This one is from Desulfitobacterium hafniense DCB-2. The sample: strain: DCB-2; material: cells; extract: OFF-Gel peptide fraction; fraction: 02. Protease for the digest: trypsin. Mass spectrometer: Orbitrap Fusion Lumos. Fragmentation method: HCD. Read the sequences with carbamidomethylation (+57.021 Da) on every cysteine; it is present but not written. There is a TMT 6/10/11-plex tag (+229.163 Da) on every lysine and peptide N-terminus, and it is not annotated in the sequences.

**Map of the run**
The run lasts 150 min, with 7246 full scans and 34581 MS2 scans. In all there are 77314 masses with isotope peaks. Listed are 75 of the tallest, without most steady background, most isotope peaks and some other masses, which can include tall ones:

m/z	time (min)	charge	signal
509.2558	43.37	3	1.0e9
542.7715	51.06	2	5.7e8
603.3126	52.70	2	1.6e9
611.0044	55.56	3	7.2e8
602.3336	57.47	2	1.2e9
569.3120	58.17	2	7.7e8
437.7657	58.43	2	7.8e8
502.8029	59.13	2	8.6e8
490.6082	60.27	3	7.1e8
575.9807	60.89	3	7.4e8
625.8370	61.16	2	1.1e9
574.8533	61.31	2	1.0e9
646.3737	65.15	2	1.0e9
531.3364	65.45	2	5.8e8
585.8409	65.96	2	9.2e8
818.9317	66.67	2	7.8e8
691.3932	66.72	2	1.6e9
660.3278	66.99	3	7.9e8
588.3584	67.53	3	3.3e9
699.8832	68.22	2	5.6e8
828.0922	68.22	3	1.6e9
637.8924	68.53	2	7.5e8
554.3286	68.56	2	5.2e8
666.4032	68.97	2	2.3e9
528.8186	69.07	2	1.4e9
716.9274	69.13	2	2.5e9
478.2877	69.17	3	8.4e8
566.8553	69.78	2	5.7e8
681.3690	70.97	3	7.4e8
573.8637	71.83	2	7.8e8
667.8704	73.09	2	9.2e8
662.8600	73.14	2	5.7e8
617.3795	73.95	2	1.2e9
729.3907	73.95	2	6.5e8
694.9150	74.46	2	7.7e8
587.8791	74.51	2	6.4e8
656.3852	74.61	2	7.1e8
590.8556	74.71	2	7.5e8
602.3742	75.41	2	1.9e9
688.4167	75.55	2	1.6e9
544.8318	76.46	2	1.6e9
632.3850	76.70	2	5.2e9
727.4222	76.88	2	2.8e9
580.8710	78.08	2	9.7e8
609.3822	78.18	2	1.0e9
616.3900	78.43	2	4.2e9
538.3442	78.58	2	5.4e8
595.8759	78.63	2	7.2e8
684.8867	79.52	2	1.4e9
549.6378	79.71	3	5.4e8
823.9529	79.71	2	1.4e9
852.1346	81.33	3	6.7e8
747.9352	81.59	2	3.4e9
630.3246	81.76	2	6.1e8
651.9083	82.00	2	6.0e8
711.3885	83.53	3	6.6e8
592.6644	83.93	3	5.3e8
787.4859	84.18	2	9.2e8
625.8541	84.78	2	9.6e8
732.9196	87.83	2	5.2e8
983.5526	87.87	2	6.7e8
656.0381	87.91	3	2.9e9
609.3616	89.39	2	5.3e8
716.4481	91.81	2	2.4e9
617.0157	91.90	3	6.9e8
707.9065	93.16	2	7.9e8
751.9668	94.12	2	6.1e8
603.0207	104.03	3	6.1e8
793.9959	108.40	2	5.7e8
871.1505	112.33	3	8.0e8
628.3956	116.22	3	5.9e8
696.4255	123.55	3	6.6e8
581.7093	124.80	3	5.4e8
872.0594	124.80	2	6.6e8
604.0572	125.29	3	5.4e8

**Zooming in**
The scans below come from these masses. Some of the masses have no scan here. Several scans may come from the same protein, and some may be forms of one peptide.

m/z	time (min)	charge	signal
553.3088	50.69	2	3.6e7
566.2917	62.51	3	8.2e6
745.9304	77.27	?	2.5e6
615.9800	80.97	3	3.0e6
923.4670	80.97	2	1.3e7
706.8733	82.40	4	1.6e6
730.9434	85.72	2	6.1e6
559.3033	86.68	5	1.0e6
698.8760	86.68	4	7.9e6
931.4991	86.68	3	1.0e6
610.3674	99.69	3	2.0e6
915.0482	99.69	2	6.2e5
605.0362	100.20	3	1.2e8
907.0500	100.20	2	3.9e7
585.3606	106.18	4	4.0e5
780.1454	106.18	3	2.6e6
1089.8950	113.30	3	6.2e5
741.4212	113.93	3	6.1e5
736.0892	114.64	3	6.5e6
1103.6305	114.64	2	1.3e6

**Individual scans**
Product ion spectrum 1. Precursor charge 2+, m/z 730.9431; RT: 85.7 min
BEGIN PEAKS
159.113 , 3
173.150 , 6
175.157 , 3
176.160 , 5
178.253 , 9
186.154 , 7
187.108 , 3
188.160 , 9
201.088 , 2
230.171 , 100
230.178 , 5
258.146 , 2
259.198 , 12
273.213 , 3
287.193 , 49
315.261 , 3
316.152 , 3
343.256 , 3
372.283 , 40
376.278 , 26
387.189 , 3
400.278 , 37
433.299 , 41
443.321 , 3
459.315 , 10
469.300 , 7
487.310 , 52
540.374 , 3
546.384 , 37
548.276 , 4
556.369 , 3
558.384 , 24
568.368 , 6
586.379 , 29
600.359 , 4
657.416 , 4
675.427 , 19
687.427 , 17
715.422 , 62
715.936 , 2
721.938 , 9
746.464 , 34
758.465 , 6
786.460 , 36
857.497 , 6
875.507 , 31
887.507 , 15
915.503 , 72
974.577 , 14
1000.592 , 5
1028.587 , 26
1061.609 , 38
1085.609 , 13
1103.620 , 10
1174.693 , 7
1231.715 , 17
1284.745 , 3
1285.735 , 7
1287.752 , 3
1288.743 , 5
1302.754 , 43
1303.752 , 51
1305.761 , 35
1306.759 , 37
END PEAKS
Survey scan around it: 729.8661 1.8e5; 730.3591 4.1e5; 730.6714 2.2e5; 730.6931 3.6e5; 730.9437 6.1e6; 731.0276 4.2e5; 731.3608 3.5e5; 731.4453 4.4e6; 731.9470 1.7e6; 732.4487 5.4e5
Annotated peaks: {"159.113": "int SV-CO", "187.108": "int SV", "201.088": "int EA", "230.171": "whole tag", "259.198": "a1", "287.193": "b1", "316.152": "int SVE", "372.283": "a2", "376.278": "y1", "387.189": "int SVEA", "400.278": "b2", "433.299": "y2", "459.315": "a3", "469.300": "b3-H2O", "487.310": "b3", "546.384": "y3", "558.384": "a4", "568.368": "b4-H2O", "586.379": "b4", "657.416": "y4-H2O", "675.427": "y4", "687.427": "a5", "715.422": "b5", "721.938": "parent-H2O²⁺", "746.464": "y5", "758.465": "a6", "786.460": "b6", "857.497": "y6-H2O", "875.507": "y6", "887.507": "a7", "915.503": "b7", "974.577": "y7", "1000.592": "a8", "1028.587": "b8", "1061.609": "y8", "1085.609": "b9", "1174.693": "y9"}
Potential peptides:
1. GISVEAELGK (secure, 99%)
Protein: Fructose-1,6-bisphosphate aldolase, class II (Dhaf_4839, B8FZ82)

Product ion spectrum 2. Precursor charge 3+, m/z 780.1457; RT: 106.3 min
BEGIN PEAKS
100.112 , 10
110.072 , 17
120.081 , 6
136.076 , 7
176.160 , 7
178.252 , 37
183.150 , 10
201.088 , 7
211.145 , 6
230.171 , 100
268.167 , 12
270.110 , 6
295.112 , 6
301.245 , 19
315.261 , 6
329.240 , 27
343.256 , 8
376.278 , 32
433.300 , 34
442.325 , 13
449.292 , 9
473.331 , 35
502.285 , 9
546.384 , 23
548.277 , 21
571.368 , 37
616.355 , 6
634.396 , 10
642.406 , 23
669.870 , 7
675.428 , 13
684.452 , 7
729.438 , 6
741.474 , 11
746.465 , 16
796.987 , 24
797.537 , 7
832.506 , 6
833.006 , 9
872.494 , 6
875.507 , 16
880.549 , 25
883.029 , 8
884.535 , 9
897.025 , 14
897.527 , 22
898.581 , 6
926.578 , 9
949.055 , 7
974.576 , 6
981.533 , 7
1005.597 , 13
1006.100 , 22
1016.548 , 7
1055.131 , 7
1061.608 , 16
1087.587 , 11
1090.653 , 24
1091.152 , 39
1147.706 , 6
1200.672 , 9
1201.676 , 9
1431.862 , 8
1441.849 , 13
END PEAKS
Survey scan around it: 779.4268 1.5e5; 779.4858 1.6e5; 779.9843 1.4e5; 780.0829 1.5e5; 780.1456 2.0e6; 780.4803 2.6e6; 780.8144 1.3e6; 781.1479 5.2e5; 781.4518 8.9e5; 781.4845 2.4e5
Relative to scan 1, this peptide measures about 877.54 Da heavier. Recurring here: that scan's y1, y2, y3, y4, y5, y6, y7 and y8.
Annotated peaks: {"183.150": "int PL-CO", "201.088": "int EA", "211.145": "int PL", "230.171": "whole tag", "268.167": "int PLG", "301.245": "a1", "329.240": "b1", "376.278": "y1", "433.300": "y2", "442.325": "b2", "449.292": "b6²⁺", "546.384": "y3", "571.368": "b3", "616.355": "y10²⁺", "642.406": "b4", "675.428": "y4", "729.438": "y5-NH3", "741.474": "b5", "746.465": "y5", "796.987": "b13²⁺", "832.506": "b14²⁺", "833.006": "b14²⁺ 13C", "875.507": "y6", "880.549": "b6-NH3", "884.535": "y15²⁺", "897.025": "b15²⁺", "897.527": "b15²⁺ 13C", "949.055": "y16²⁺", "974.576": "y7", "1005.597": "y17²⁺", "1006.100": "y17²⁺ 13C", "1061.608": "y8", "1147.706": "b9-NH3", "1441.849": "y12"}
Potential peptides:
1. VIEAVRPLGISVEAELGK (secure, 99%)
Protein: Fructose-1,6-bisphosphate aldolase, class II (Dhaf_4839, B8FZ82)

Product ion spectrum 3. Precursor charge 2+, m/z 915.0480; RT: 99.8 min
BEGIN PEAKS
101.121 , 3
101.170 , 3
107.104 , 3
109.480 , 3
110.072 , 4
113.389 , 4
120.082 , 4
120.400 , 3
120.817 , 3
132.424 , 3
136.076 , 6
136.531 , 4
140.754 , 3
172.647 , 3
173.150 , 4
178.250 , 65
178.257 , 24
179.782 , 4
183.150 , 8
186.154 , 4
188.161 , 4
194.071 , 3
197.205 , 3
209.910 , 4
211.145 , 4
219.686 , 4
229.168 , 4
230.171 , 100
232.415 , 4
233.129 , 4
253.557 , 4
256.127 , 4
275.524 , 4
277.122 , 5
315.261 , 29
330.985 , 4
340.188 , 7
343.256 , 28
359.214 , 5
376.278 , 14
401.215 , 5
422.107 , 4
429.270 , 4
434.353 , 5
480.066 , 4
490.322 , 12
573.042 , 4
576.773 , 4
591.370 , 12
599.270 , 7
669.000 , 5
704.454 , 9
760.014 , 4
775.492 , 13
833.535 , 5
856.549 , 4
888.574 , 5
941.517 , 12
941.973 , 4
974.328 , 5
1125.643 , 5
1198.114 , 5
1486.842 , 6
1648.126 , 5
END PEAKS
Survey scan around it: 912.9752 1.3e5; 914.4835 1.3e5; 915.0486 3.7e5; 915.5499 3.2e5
Annotated peaks: {"230.171": "whole tag", "315.261": "a1", "343.256": "b1", "376.278": "y1", "490.322": "y2", "591.370": "y3", "599.270": "int P(ox)LEEN", "704.454": "y4", "775.492": "y5", "888.574": "y6", "941.517": "b6", "1125.643": "b8", "1486.842": "y11"}
Potential peptides:
1. LP(ox)LEENIALTNK (favoured, 70%)
Protein: Fructose-1,6-bisphosphate aldolase, class II (Dhaf_4839, B8FZ82), if the peptide is right

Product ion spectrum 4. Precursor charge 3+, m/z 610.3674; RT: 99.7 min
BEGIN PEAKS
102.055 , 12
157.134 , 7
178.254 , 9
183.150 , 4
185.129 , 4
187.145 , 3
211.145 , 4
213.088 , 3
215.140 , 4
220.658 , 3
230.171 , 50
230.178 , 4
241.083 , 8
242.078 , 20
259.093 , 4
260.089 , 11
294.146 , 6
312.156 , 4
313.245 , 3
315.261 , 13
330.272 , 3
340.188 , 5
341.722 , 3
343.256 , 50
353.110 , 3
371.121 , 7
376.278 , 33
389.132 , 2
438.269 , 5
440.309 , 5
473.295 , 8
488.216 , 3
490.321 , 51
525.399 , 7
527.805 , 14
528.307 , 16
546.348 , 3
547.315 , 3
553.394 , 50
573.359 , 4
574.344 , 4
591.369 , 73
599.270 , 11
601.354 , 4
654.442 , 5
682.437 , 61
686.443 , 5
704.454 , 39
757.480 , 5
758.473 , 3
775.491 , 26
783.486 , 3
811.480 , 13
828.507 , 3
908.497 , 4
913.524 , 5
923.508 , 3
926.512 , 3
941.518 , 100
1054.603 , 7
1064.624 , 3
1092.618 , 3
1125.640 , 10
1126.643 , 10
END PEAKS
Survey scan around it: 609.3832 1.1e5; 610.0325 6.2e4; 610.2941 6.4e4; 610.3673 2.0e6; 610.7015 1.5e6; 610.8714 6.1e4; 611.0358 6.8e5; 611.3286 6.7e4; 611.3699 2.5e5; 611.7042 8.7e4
Annotated peaks: none made
Potential peptides: not identified

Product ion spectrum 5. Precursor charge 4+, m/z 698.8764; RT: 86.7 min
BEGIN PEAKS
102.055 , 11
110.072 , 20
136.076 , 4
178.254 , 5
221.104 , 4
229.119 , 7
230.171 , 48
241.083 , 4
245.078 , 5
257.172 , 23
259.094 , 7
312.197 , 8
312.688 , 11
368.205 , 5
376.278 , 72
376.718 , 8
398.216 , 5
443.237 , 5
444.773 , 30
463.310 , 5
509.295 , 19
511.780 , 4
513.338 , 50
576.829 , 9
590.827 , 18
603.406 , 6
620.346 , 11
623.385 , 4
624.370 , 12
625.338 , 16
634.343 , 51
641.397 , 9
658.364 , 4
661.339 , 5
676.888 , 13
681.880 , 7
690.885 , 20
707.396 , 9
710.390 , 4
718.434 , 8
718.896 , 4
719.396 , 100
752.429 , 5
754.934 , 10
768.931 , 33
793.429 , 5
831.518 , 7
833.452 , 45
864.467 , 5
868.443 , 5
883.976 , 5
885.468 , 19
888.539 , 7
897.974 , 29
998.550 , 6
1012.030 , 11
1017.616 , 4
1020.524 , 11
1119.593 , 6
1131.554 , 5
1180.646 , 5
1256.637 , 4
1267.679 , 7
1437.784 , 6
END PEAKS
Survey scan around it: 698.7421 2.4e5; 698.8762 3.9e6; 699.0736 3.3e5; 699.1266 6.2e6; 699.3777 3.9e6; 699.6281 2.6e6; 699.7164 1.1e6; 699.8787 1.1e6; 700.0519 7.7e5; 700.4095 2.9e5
Annotated peaks: {"102.055": "E immonium", "110.072": "H immonium", "136.076": "Y immonium", "229.119": "int VE", "230.171": "whole tag", "241.083": "int EE-H2O", "245.078": "int DE", "257.172": "y2²⁺", "259.094": "int EE", "312.688": "y3-NH3²⁺", "376.278": "y1", "376.718": "y4-H2O²⁺", "443.237": "y5²⁺", "444.773": "b3²⁺", "509.295": "b4²⁺", "513.338": "y2", "590.827": "b5²⁺", "623.385": "y3-H2O", "624.370": "y3-NH3", "625.338": "b6-H2O²⁺", "634.343": "b6²⁺", "641.397": "y3", "681.880": "b7-H2O²⁺", "690.885": "b7²⁺", "710.390": "b8-H2O²⁺", "719.396": "b8²⁺", "752.429": "y4-H2O", "768.931": "b9²⁺", "833.452": "b10²⁺", "868.443": "y5-NH3", "885.468": "y5", "888.539": "b3", "897.974": "b11²⁺", "998.550": "y6", "1012.030": "b13²⁺", "1180.646": "b5", "1256.637": "y8", "1267.679": "b6", "1437.784": "b8"}
Potential peptides:
1. WKDEYSIGVEEIDEQHK (secure, 98%)
Protein: Hemerythrin-like metal-binding protein (Dhaf_0183, B8FZG8)

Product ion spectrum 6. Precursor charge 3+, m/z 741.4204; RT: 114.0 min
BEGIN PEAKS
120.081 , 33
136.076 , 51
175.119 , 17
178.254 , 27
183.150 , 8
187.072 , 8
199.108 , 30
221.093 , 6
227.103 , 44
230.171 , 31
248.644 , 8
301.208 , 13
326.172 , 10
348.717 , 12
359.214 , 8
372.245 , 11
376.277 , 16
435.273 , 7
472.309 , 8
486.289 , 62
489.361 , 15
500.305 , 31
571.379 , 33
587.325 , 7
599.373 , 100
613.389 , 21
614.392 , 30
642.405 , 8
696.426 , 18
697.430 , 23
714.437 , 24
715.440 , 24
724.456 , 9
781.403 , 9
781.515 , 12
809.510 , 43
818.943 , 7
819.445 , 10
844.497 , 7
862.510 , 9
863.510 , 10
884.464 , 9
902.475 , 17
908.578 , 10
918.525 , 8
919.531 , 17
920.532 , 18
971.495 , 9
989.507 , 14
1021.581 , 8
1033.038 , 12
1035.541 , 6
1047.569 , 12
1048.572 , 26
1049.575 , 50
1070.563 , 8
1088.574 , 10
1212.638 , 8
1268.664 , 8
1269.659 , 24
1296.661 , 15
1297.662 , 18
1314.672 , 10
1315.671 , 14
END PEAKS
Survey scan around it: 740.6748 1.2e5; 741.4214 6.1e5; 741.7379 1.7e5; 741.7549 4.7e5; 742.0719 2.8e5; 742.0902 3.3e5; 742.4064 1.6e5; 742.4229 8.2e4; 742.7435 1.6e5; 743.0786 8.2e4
Annotated peaks: {"120.081": "F immonium", "175.119": "y1", "230.171": "whole tag", "301.208": "b1", "326.172": "int VPE", "372.245": "b2", "435.273": "y3", "486.289": "b3", "571.379": "a4", "599.373": "b4", "696.426": "b5", "781.515": "a6", "809.510": "b6", "884.464": "y7-H2O", "902.475": "y7", "908.578": "b7", "971.495": "y8-H2O", "989.507": "y8", "1070.563": "y9-H2O", "1088.574": "y9", "1296.661": "y11-H2O", "1297.662": "y11-H2O 13C", "1314.672": "y11", "1315.671": "y11 13C"}
Potential peptides:
1. AANIPLVPEVSPP(ox)QELFR (outside chance, 35%)
2. AANIPLVPEVSP(ox)PQELFR (outside chance, 35%)
The site of the modification is ambiguous.
Protein: Putative pyruvate, phosphate dikinase regulatory protein (Dhaf_4252, B8FUI8) (or a close relative), if the peptide is right

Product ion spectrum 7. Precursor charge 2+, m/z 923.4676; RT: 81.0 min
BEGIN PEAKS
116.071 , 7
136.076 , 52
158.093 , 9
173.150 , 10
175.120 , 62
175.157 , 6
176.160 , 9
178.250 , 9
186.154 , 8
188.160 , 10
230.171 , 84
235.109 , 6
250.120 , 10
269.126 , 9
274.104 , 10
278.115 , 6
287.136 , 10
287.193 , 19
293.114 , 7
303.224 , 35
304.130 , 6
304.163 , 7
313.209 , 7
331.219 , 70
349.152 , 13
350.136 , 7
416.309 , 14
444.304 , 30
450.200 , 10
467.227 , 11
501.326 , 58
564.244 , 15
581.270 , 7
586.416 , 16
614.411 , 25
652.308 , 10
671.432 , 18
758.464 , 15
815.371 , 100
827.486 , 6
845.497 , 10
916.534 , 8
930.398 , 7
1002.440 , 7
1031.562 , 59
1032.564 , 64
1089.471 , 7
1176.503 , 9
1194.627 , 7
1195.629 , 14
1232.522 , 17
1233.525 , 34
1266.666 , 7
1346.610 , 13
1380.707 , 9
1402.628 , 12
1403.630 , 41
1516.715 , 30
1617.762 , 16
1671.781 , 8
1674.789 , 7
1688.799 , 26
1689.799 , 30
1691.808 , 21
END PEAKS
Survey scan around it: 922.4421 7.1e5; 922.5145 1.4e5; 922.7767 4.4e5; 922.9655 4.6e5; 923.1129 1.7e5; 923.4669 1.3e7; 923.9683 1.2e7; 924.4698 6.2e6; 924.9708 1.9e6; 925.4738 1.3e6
Annotated peaks: {"136.076": "Y immonium", "158.093": "y1-NH3", "175.120": "y1", "230.171": "whole tag", "235.109": "int YA", "250.120": "int NY-CO", "274.104": "int SAD", "278.115": "int NY", "287.136": "y2-NH3", "293.114": "int YE", "303.224": "a1", "304.163": "y2", "331.219": "b1", "349.152": "int YAN", "350.136": "int ADY", "416.309": "a2", "444.304": "b2", "450.200": "y3-NH3", "467.227": "y3", "501.326": "b3", "564.244": "y4-NH3", "581.270": "y4", "586.416": "a4", "614.411": "b4", "652.308": "y5", "671.432": "b5", "758.464": "b6", "815.371": "y6", "827.486": "b7-H2O", "845.497": "b7", "916.534": "b8", "930.398": "y7", "1031.562": "b9", "1032.564": "b9 13C", "1194.627": "b10", "1232.522": "y11", "1402.628": "y13"}
Potential peptides:
1. TLGLGSSADYANYER (secure, 99%)
Protein: Putative pyruvate, phosphate dikinase regulatory protein (Dhaf_4252, B8FUI8) (or a close relative)

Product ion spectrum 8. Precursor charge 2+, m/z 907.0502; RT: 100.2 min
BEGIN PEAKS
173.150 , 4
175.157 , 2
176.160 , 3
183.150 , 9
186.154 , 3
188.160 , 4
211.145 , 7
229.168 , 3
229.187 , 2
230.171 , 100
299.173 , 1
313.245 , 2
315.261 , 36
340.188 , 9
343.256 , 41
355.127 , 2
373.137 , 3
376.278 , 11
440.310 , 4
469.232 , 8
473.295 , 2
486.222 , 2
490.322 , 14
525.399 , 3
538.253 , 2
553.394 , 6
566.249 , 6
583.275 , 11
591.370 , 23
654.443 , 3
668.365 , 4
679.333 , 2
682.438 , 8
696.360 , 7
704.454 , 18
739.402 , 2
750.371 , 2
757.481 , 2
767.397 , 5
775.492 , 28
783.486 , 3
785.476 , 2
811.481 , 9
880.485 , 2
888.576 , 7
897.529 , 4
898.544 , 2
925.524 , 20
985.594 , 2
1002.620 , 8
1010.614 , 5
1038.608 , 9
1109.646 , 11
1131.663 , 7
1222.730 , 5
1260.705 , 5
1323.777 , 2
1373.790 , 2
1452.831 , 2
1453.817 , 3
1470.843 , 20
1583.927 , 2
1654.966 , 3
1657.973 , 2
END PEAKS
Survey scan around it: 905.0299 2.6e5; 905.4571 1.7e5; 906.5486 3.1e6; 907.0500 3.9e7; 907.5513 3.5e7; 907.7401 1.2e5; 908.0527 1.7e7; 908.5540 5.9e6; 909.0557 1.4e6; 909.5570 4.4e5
Annotated peaks: {"183.150": "int PL-CO", "211.145": "int PL", "230.171": "whole tag", "299.173": "int NIA", "315.261": "a1", "340.188": "int PLE", "343.256": "b1", "355.127": "int EEN-H2O", "373.137": "int EEN", "376.278": "y1", "440.310": "b2", "469.232": "int PLEE", "473.295": "y2-NH3", "486.222": "int LEEN", "490.322": "y2", "525.399": "a3", "553.394": "b3", "583.275": "int PLEEN", "591.370": "y3", "654.443": "a4", "682.438": "b4", "696.360": "int PLEENI", "704.454": "y4", "757.481": "y5-H2O", "775.492": "y5", "783.486": "a5", "811.481": "b5", "888.576": "y6", "897.529": "a6", "898.544": "parent-NH3²⁺", "925.524": "b6", "985.594": "y7-NH3", "1002.620": "y7", "1010.614": "a7", "1038.608": "b7", "1109.646": "b8", "1131.663": "y8", "1222.730": "b9", "1260.705": "y9", "1323.777": "b10", "1373.790": "y10", "1452.831": "y11-H2O", "1453.817": "y11-NH3", "1470.843": "y11"}
Potential peptides:
1. LPLEENIALTNK (secure, 99%)
Protein: Fructose-1,6-bisphosphate aldolase, class II (Dhaf_4839, B8FZ82)

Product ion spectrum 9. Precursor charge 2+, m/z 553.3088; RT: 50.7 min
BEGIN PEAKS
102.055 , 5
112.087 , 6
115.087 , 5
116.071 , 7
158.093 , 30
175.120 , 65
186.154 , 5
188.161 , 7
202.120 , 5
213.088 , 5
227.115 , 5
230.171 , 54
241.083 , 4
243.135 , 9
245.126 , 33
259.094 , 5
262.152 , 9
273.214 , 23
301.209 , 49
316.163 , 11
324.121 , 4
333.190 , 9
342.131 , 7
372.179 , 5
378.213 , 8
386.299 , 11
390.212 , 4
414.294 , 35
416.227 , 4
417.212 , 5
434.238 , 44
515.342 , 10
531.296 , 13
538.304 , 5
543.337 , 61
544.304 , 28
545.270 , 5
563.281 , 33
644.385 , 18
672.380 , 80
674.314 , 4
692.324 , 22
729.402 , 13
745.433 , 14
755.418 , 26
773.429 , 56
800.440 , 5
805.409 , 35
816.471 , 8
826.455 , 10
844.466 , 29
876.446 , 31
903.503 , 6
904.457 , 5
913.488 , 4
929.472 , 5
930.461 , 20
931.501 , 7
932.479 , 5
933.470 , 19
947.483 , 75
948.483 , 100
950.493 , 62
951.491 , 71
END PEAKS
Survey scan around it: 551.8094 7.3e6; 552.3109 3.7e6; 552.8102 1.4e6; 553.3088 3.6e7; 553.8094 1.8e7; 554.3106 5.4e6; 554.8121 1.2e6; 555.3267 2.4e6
Annotated peaks: {"102.055": "E immonium", "112.087": "R-NH3 immonium", "158.093": "y1-NH3", "175.120": "y1", "230.171": "whole tag", "241.083": "int EE-H2O", "243.135": "int IE", "245.126": "y2-NH3", "259.094": "int EE", "262.152": "y2", "273.214": "a1", "301.209": "b1", "316.163": "y3-NH3", "333.190": "y3", "372.179": "int IEE", "386.299": "a2", "414.294": "b2", "416.227": "y4-H2O", "417.212": "y4-NH3", "434.238": "y4", "515.342": "a3", "543.337": "b3", "544.304": "parent-H2O²⁺", "545.270": "y5-H2O", "563.281": "y5", "644.385": "a4", "672.380": "b4", "674.314": "y6-H2O", "692.324": "y6", "745.433": "a5", "755.418": "b5-H2O", "773.429": "b5", "805.409": "y7", "816.471": "a6", "826.455": "b6-H2O", "844.466": "b6", "903.503": "a7", "913.488": "b7-H2O", "931.501": "b7"}
Potential peptides:
1. AIEETASR (secure, 99%)
Protein: Putative pyruvate, phosphate dikinase regulatory protein (Dhaf_4252, B8FUI8) (or a close relative)

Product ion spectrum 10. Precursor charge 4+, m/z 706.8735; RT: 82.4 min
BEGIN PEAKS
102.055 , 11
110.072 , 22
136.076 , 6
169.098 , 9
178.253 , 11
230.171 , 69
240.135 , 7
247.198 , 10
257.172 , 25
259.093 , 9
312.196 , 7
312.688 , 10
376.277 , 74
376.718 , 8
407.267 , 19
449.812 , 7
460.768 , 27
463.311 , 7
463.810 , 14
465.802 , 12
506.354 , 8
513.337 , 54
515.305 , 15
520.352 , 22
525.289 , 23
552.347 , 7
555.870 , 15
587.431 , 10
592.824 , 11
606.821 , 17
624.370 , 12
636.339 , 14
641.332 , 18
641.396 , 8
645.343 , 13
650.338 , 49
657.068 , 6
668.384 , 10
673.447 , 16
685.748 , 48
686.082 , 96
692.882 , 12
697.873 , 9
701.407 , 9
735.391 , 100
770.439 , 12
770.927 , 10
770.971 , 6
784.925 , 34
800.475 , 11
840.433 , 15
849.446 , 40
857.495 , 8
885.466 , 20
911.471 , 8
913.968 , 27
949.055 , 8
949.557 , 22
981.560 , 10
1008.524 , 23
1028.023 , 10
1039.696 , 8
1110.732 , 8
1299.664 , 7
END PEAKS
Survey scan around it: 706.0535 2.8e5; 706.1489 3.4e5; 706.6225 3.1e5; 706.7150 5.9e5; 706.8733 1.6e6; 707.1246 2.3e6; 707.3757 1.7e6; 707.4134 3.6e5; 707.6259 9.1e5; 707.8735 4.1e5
Against scan 5, this peptide measures about 31.99 Da heavier. Shared peaks include scan 5's y1, y2, y2²⁺, y3 and y5. Moved by the same mass, divided by the ion's charge: that scan's b3²⁺ to 460.768, b4²⁺ to 525.289, b5²⁺ to 606.821, b6 to 1299.664, b6²⁺ to 650.338.
Annotated peaks: {"102.055": "E immonium", "110.072": "H immonium", "136.076": "Y immonium", "230.171": "whole tag", "257.172": "y2²⁺", "259.093": "int EE", "312.688": "y3-NH3²⁺", "376.277": "y1", "376.718": "y4-H2O²⁺", "460.768": "b3²⁺", "513.337": "y2", "525.289": "b4²⁺", "606.821": "b5²⁺", "624.370": "y3-NH3", "641.332": "b6-H2O²⁺", "641.396": "y3", "650.338": "b6²⁺", "697.873": "b7-H2O²⁺", "735.391": "b8²⁺", "770.439": "y4", "784.925": "b9²⁺", "840.433": "b10-H2O²⁺", "849.446": "b10²⁺", "885.466": "y5", "913.968": "b11²⁺", "1028.023": "b13²⁺", "1299.664": "b6"}
Potential peptides:
1. W(diox)KDEYSIGVEEIDEQHK (probable, 85%)
Protein: Hemerythrin-like metal-binding protein (Dhaf_0183, B8FZG8)

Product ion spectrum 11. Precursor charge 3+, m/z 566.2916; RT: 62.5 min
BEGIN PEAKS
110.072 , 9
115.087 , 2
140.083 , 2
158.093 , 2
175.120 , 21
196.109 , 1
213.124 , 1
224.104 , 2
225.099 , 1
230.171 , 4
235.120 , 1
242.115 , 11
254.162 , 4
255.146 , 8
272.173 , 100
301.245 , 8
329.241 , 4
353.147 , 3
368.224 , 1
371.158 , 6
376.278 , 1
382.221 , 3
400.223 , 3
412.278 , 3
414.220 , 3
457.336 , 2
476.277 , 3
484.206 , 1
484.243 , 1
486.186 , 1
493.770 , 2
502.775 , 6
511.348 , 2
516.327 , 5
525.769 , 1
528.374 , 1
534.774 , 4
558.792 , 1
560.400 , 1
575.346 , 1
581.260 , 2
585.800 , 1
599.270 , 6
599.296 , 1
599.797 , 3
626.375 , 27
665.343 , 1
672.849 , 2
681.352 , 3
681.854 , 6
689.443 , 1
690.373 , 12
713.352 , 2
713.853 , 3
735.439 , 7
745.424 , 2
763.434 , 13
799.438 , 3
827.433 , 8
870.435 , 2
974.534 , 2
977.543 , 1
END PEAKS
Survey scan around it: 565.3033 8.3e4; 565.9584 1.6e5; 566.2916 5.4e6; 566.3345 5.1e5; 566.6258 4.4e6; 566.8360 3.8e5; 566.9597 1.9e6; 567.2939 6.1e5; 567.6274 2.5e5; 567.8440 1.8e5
Annotated peaks: {"110.072": "H immonium", "158.093": "y1-NH3", "175.120": "y1", "230.171": "whole tag", "242.115": "int P(ox)Q", "254.162": "y2-H2O", "255.146": "y2-NH3", "272.173": "y2", "301.245": "a1", "329.241": "b1", "353.147": "int P(ox)QE-H2O", "371.158": "int P(ox)QE", "412.278": "b2-CH4SO", "414.220": "b5²⁺", "476.277": "b2", "484.243": "int P(ox)QEI", "511.348": "b3-CH4SO", "525.769": "b7-H2O²⁺", "534.774": "b7²⁺", "575.346": "b3", "599.270": "int P(ox)QEID", "599.296": "b8²⁺", "626.375": "b4-CH4SO", "690.373": "b4", "713.352": "b10²⁺", "763.434": "b5-CH4SO", "799.438": "a5", "827.433": "b5", "870.435": "y7"}
Potential peptides:
1. VM(ox)VDHP(ox)QEIDPR (favoured, 75%)
Protein: Fructose-1,6-bisphosphate aldolase, class II (Dhaf_4839, B8FZ82), if the peptide is right

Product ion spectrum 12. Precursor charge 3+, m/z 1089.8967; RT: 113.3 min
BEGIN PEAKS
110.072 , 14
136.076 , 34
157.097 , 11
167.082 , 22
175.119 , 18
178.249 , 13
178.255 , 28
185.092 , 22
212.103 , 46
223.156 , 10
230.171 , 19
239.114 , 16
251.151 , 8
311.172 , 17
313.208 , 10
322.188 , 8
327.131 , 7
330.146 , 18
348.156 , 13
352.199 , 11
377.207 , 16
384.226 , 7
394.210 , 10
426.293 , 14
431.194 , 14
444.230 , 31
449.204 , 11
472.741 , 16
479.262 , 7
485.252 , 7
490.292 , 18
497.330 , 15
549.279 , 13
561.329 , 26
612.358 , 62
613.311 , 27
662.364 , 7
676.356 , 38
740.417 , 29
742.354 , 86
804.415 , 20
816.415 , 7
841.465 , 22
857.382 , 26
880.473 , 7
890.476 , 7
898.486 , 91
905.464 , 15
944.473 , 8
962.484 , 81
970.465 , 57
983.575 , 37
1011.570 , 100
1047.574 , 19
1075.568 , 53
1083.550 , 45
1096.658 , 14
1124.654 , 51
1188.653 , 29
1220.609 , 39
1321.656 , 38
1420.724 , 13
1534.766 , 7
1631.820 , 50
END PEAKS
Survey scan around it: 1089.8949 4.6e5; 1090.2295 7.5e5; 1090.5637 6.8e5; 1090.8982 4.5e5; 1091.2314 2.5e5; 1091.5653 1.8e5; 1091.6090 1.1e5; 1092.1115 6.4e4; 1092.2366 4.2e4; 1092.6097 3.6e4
Annotated peaks: {"110.072": "H immonium", "136.076": "Y immonium", "157.097": "int PS-CO", "167.082": "int PS-H2O", "175.119": "y1", "185.092": "int PS", "212.103": "int PN", "223.156": "int HI-CO", "230.171": "whole tag", "239.114": "int TH", "251.151": "int HI", "311.172": "int PNV", "322.188": "y2", "330.146": "int PSY-H2O", "348.156": "int PSY", "352.199": "int THI", "377.207": "b1", "426.293": "b2-CH4SO", "449.204": "int PSYT", "479.262": "int HILD", "485.252": "y3", "490.292": "b2", "497.330": "b3-CH4SO", "549.279": "int PNVTH", "561.329": "b3", "612.358": "b4-CH4SO", "613.311": "y4", "662.364": "int PNVTHI", "676.356": "b4", "740.417": "b5-CH4SO", "742.354": "y5", "804.415": "b5", "816.415": "y13²⁺", "841.465": "b6-CH4SO", "857.382": "y6", "898.486": "b7-CH4SO", "905.464": "b6", "944.473": "b7-H2O", "962.484": "b7", "970.465": "y7", "1011.570": "b8-CH4SO", "1047.574": "a8", "1075.568": "b8", "1083.550": "y8", "1124.654": "b9-CH4SO", "1188.653": "b9", "1220.609": "y9", "1321.656": "y10", "1420.724": "y11", "1534.766": "y12", "1631.820": "y13"}
Potential peptides:
1. M(ox)LADQTGLLPSYTPNVTHILDEQYFR (secure, 99%)
Protein: Putative pyruvate, phosphate dikinase regulatory protein (Dhaf_4252, B8FUI8) (or a close relative)

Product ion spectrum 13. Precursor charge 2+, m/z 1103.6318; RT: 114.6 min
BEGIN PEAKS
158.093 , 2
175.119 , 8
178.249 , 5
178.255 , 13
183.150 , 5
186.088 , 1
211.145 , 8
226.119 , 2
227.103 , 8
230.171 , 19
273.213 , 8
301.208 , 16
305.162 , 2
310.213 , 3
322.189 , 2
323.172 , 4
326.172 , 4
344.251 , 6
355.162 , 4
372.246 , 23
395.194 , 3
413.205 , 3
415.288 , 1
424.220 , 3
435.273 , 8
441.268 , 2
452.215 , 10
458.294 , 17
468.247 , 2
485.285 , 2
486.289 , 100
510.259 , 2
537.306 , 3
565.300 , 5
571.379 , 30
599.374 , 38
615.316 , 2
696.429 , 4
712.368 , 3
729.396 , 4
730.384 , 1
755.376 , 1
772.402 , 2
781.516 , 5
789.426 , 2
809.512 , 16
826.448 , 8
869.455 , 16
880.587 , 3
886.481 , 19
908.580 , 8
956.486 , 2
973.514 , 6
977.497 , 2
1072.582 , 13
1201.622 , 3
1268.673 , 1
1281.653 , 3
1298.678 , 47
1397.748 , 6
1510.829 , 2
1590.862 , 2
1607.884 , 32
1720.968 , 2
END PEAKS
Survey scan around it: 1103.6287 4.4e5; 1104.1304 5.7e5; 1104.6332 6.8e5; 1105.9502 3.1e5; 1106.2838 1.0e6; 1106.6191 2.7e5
Annotated peaks: {"158.093": "y1-NH3", "175.119": "y1", "183.150": "int IP-CO", "186.088": "int AN", "211.145": "int IP", "226.119": "int PQ", "227.103": "int PE", "230.171": "whole tag", "273.213": "a1", "301.208": "b1", "305.162": "y2-NH3", "310.213": "int PLV", "322.189": "y2", "323.172": "int PPQ", "326.172": "int VPE", "344.251": "a2", "355.162": "int PQE", "372.246": "b2", "413.205": "int PEVS", "435.273": "y3", "452.215": "int PPQE", "458.294": "a3", "468.247": "int PQEL", "486.289": "b3", "510.259": "int PEVSP", "565.300": "int PPQEL", "571.379": "a4", "599.374": "b4", "615.316": "int PQELF", "696.429": "b5", "712.368": "int PPQELF", "772.402": "y6-NH3", "781.516": "a6", "789.426": "y6", "809.512": "b6", "869.455": "y7-NH3", "880.587": "a7", "886.481": "y7", "908.580": "b7", "956.486": "y8-NH3", "973.514": "y8", "1072.582": "y9", "1201.622": "y10", "1281.653": "y11-NH3", "1298.678": "y11", "1397.748": "y12", "1510.829": "y13", "1590.862": "y14-NH3", "1607.884": "y14", "1720.968": "y15"}
Potential peptides:
1. AANIPLVPEVSPPQELFR (secure, 99%)
Protein: Putative pyruvate, phosphate dikinase regulatory protein (Dhaf_4252, B8FUI8) (or a close relative)

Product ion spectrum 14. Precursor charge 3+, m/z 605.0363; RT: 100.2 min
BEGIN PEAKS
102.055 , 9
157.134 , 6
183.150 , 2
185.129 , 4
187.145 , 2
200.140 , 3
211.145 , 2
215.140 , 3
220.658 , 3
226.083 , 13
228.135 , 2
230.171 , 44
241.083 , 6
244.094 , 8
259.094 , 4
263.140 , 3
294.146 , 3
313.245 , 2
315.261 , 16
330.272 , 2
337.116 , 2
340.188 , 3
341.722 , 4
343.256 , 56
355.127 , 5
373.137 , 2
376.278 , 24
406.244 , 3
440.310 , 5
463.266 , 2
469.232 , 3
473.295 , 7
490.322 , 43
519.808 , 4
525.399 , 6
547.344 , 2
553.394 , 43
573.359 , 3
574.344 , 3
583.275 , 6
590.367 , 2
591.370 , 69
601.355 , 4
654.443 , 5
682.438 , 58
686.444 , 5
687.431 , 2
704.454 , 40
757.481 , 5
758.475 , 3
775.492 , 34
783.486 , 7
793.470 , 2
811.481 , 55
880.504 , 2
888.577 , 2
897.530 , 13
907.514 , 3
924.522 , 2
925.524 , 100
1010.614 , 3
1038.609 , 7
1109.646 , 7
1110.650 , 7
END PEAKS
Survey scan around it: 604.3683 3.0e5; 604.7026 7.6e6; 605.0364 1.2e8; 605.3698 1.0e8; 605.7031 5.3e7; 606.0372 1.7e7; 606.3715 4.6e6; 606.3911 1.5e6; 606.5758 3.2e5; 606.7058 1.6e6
The same neutral mass as scan 8, at another charge and at about the same time. Shared peaks include scan 8's b7, b8, y1, y2, y3, y4, y5 and y6.
Annotated peaks: {"102.055": "E immonium", "157.134": "int IA-CO", "183.150": "int PL-CO", "185.129": "int IA", "187.145": "int LT-CO", "200.140": "int NI-CO", "211.145": "int PL", "215.140": "int LT", "226.083": "int EN-H2O", "228.135": "int NI", "230.171": "whole tag", "241.083": "int EE-H2O", "244.094": "int EN", "259.094": "int EE", "315.261": "a1", "340.188": "int PLE", "343.256": "b1", "355.127": "int EEN-H2O", "373.137": "int EEN", "376.278": "y1", "440.310": "b2", "469.232": "int PLEE", "473.295": "y2-NH3", "490.322": "y2", "525.399": "a3", "553.394": "b3", "573.359": "y3-H2O", "574.344": "y3-NH3", "583.275": "int PLEEN", "591.370": "y3", "654.443": "a4", "682.438": "b4", "686.444": "y4-H2O", "687.431": "y4-NH3", "704.454": "y4", "757.481": "y5-H2O", "775.492": "y5", "783.486": "a5", "793.470": "b5-H2O", "811.481": "b5", "888.577": "y6", "897.530": "a6", "907.514": "b6-H2O", "925.524": "b6", "1010.614": "a7", "1038.609": "b7", "1109.646": "b8", "1110.650": "b8 13C"}
Potential peptides:
1. LPLEENIALTNK (secure, 99%)
Protein: Fructose-1,6-bisphosphate aldolase, class II (Dhaf_4839, B8FZ82)

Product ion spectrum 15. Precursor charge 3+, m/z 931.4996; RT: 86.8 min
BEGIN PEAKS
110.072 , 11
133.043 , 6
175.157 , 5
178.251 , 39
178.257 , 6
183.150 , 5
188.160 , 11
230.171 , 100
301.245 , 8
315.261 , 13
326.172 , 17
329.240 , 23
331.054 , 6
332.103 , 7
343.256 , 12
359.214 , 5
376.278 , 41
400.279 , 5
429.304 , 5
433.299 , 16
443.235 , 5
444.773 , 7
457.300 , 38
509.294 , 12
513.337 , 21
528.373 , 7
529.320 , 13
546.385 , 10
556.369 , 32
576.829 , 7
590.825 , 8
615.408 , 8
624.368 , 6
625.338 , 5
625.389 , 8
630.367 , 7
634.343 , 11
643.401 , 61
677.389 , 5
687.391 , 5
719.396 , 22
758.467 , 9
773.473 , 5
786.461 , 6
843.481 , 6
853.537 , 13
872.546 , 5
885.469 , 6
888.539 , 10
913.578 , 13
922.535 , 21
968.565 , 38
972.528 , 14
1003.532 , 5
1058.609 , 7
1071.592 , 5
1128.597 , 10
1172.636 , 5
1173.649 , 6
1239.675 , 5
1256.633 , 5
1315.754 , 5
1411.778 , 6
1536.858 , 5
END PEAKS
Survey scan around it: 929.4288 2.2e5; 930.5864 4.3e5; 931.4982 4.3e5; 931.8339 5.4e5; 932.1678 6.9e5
Same neutral mass as scan 5, at another charge and at about the same time. Recurring here: that scan's b5²⁺, b6²⁺, b8²⁺, y1, y2, y5, y5²⁺ and y8.
Annotated peaks: {"110.072": "H immonium", "230.171": "whole tag", "376.278": "y1", "443.235": "y5²⁺", "444.773": "b3²⁺", "509.294": "b4²⁺", "513.337": "y2", "590.825": "b5²⁺", "624.368": "y3-NH3", "625.338": "b6-H2O²⁺", "634.343": "b6²⁺", "719.396": "b8²⁺", "885.469": "y5", "888.539": "b3", "1256.633": "y8", "1536.858": "b9"}
Potential peptides:
1. WKDEYSIGVEEIDEQHK (secure, 99%)
Protein: Hemerythrin-like metal-binding protein (Dhaf_0183, B8FZG8)

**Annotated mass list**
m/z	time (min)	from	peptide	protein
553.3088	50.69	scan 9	AIEETASR	Dhaf_4252 (or a close relative)
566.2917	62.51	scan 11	VM(ox)VDHP(ox)QEIDPR (uncertain)	Fructose-1,6-bisphosphate aldolase, class II (B8FZ82), if the peptide is right
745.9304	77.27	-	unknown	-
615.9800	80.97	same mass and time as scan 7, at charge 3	TLGLGSSADYANYER	Dhaf_4252 (or a close relative)
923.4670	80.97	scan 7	TLGLGSSADYANYER	Dhaf_4252 (or a close relative)
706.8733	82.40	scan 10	W(diox)KDEYSIGVEEIDEQHK	Hemerythrin-like metal-binding protein (B8FZG8)
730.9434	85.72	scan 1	GISVEAELGK	Fructose-1,6-bisphosphate aldolase, class II (B8FZ82)
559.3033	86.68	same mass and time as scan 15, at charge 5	WKDEYSIGVEEIDEQHK	Hemerythrin-like metal-binding protein (B8FZG8)
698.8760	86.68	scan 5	WKDEYSIGVEEIDEQHK	Hemerythrin-like metal-binding protein (B8FZG8)
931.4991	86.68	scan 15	WKDEYSIGVEEIDEQHK	Hemerythrin-like metal-binding protein (B8FZG8)
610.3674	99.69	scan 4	unknown	-
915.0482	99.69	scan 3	LP(ox)LEENIALTNK (uncertain)	Fructose-1,6-bisphosphate aldolase, class II (B8FZ82), if the peptide is right
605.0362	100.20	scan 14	LPLEENIALTNK	Fructose-1,6-bisphosphate aldolase, class II (B8FZ82)
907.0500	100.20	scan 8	LPLEENIALTNK	Fructose-1,6-bisphosphate aldolase, class II (B8FZ82)
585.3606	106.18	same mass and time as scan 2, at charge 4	VIEAVRPLGISVEAELGK	Fructose-1,6-bisphosphate aldolase, class II (B8FZ82)
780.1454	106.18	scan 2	VIEAVRPLGISVEAELGK	Fructose-1,6-bisphosphate aldolase, class II (B8FZ82)
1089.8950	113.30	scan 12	M(ox)LADQTGLLPSYTPNVTHILDEQYFR	Dhaf_4252 (or a close relative)
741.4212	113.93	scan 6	AANIPLVPEVSPP(ox)QELFR (only a guess)	Dhaf_4252 (or a close relative), if the peptide is right
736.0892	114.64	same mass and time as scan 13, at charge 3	AANIPLVPEVSPPQELFR	Dhaf_4252 (or a close relative)
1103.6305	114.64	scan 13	AANIPLVPEVSPPQELFR	Dhaf_4252 (or a close relative)

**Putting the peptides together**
- Scans 1, 2, 8 and 14: 3 peptides of Fructose-1,6-bisphosphate aldolase, class II (Dhaf_4839, B8FZ82). These scans cover residues 108-137 of its 284 residues. Scans 3 and 11 may belong here too.
- Scans 7, 9, 12 and 13: 4 peptides of Putative pyruvate, phosphate dikinase regulatory protein (Dhaf_4252, B8FUI8). These scans cover residues 97-122, 171-188, 214-228 and 254-261 of its 273 residues. Each could also come from a close relative. Scan 6 may belong here too.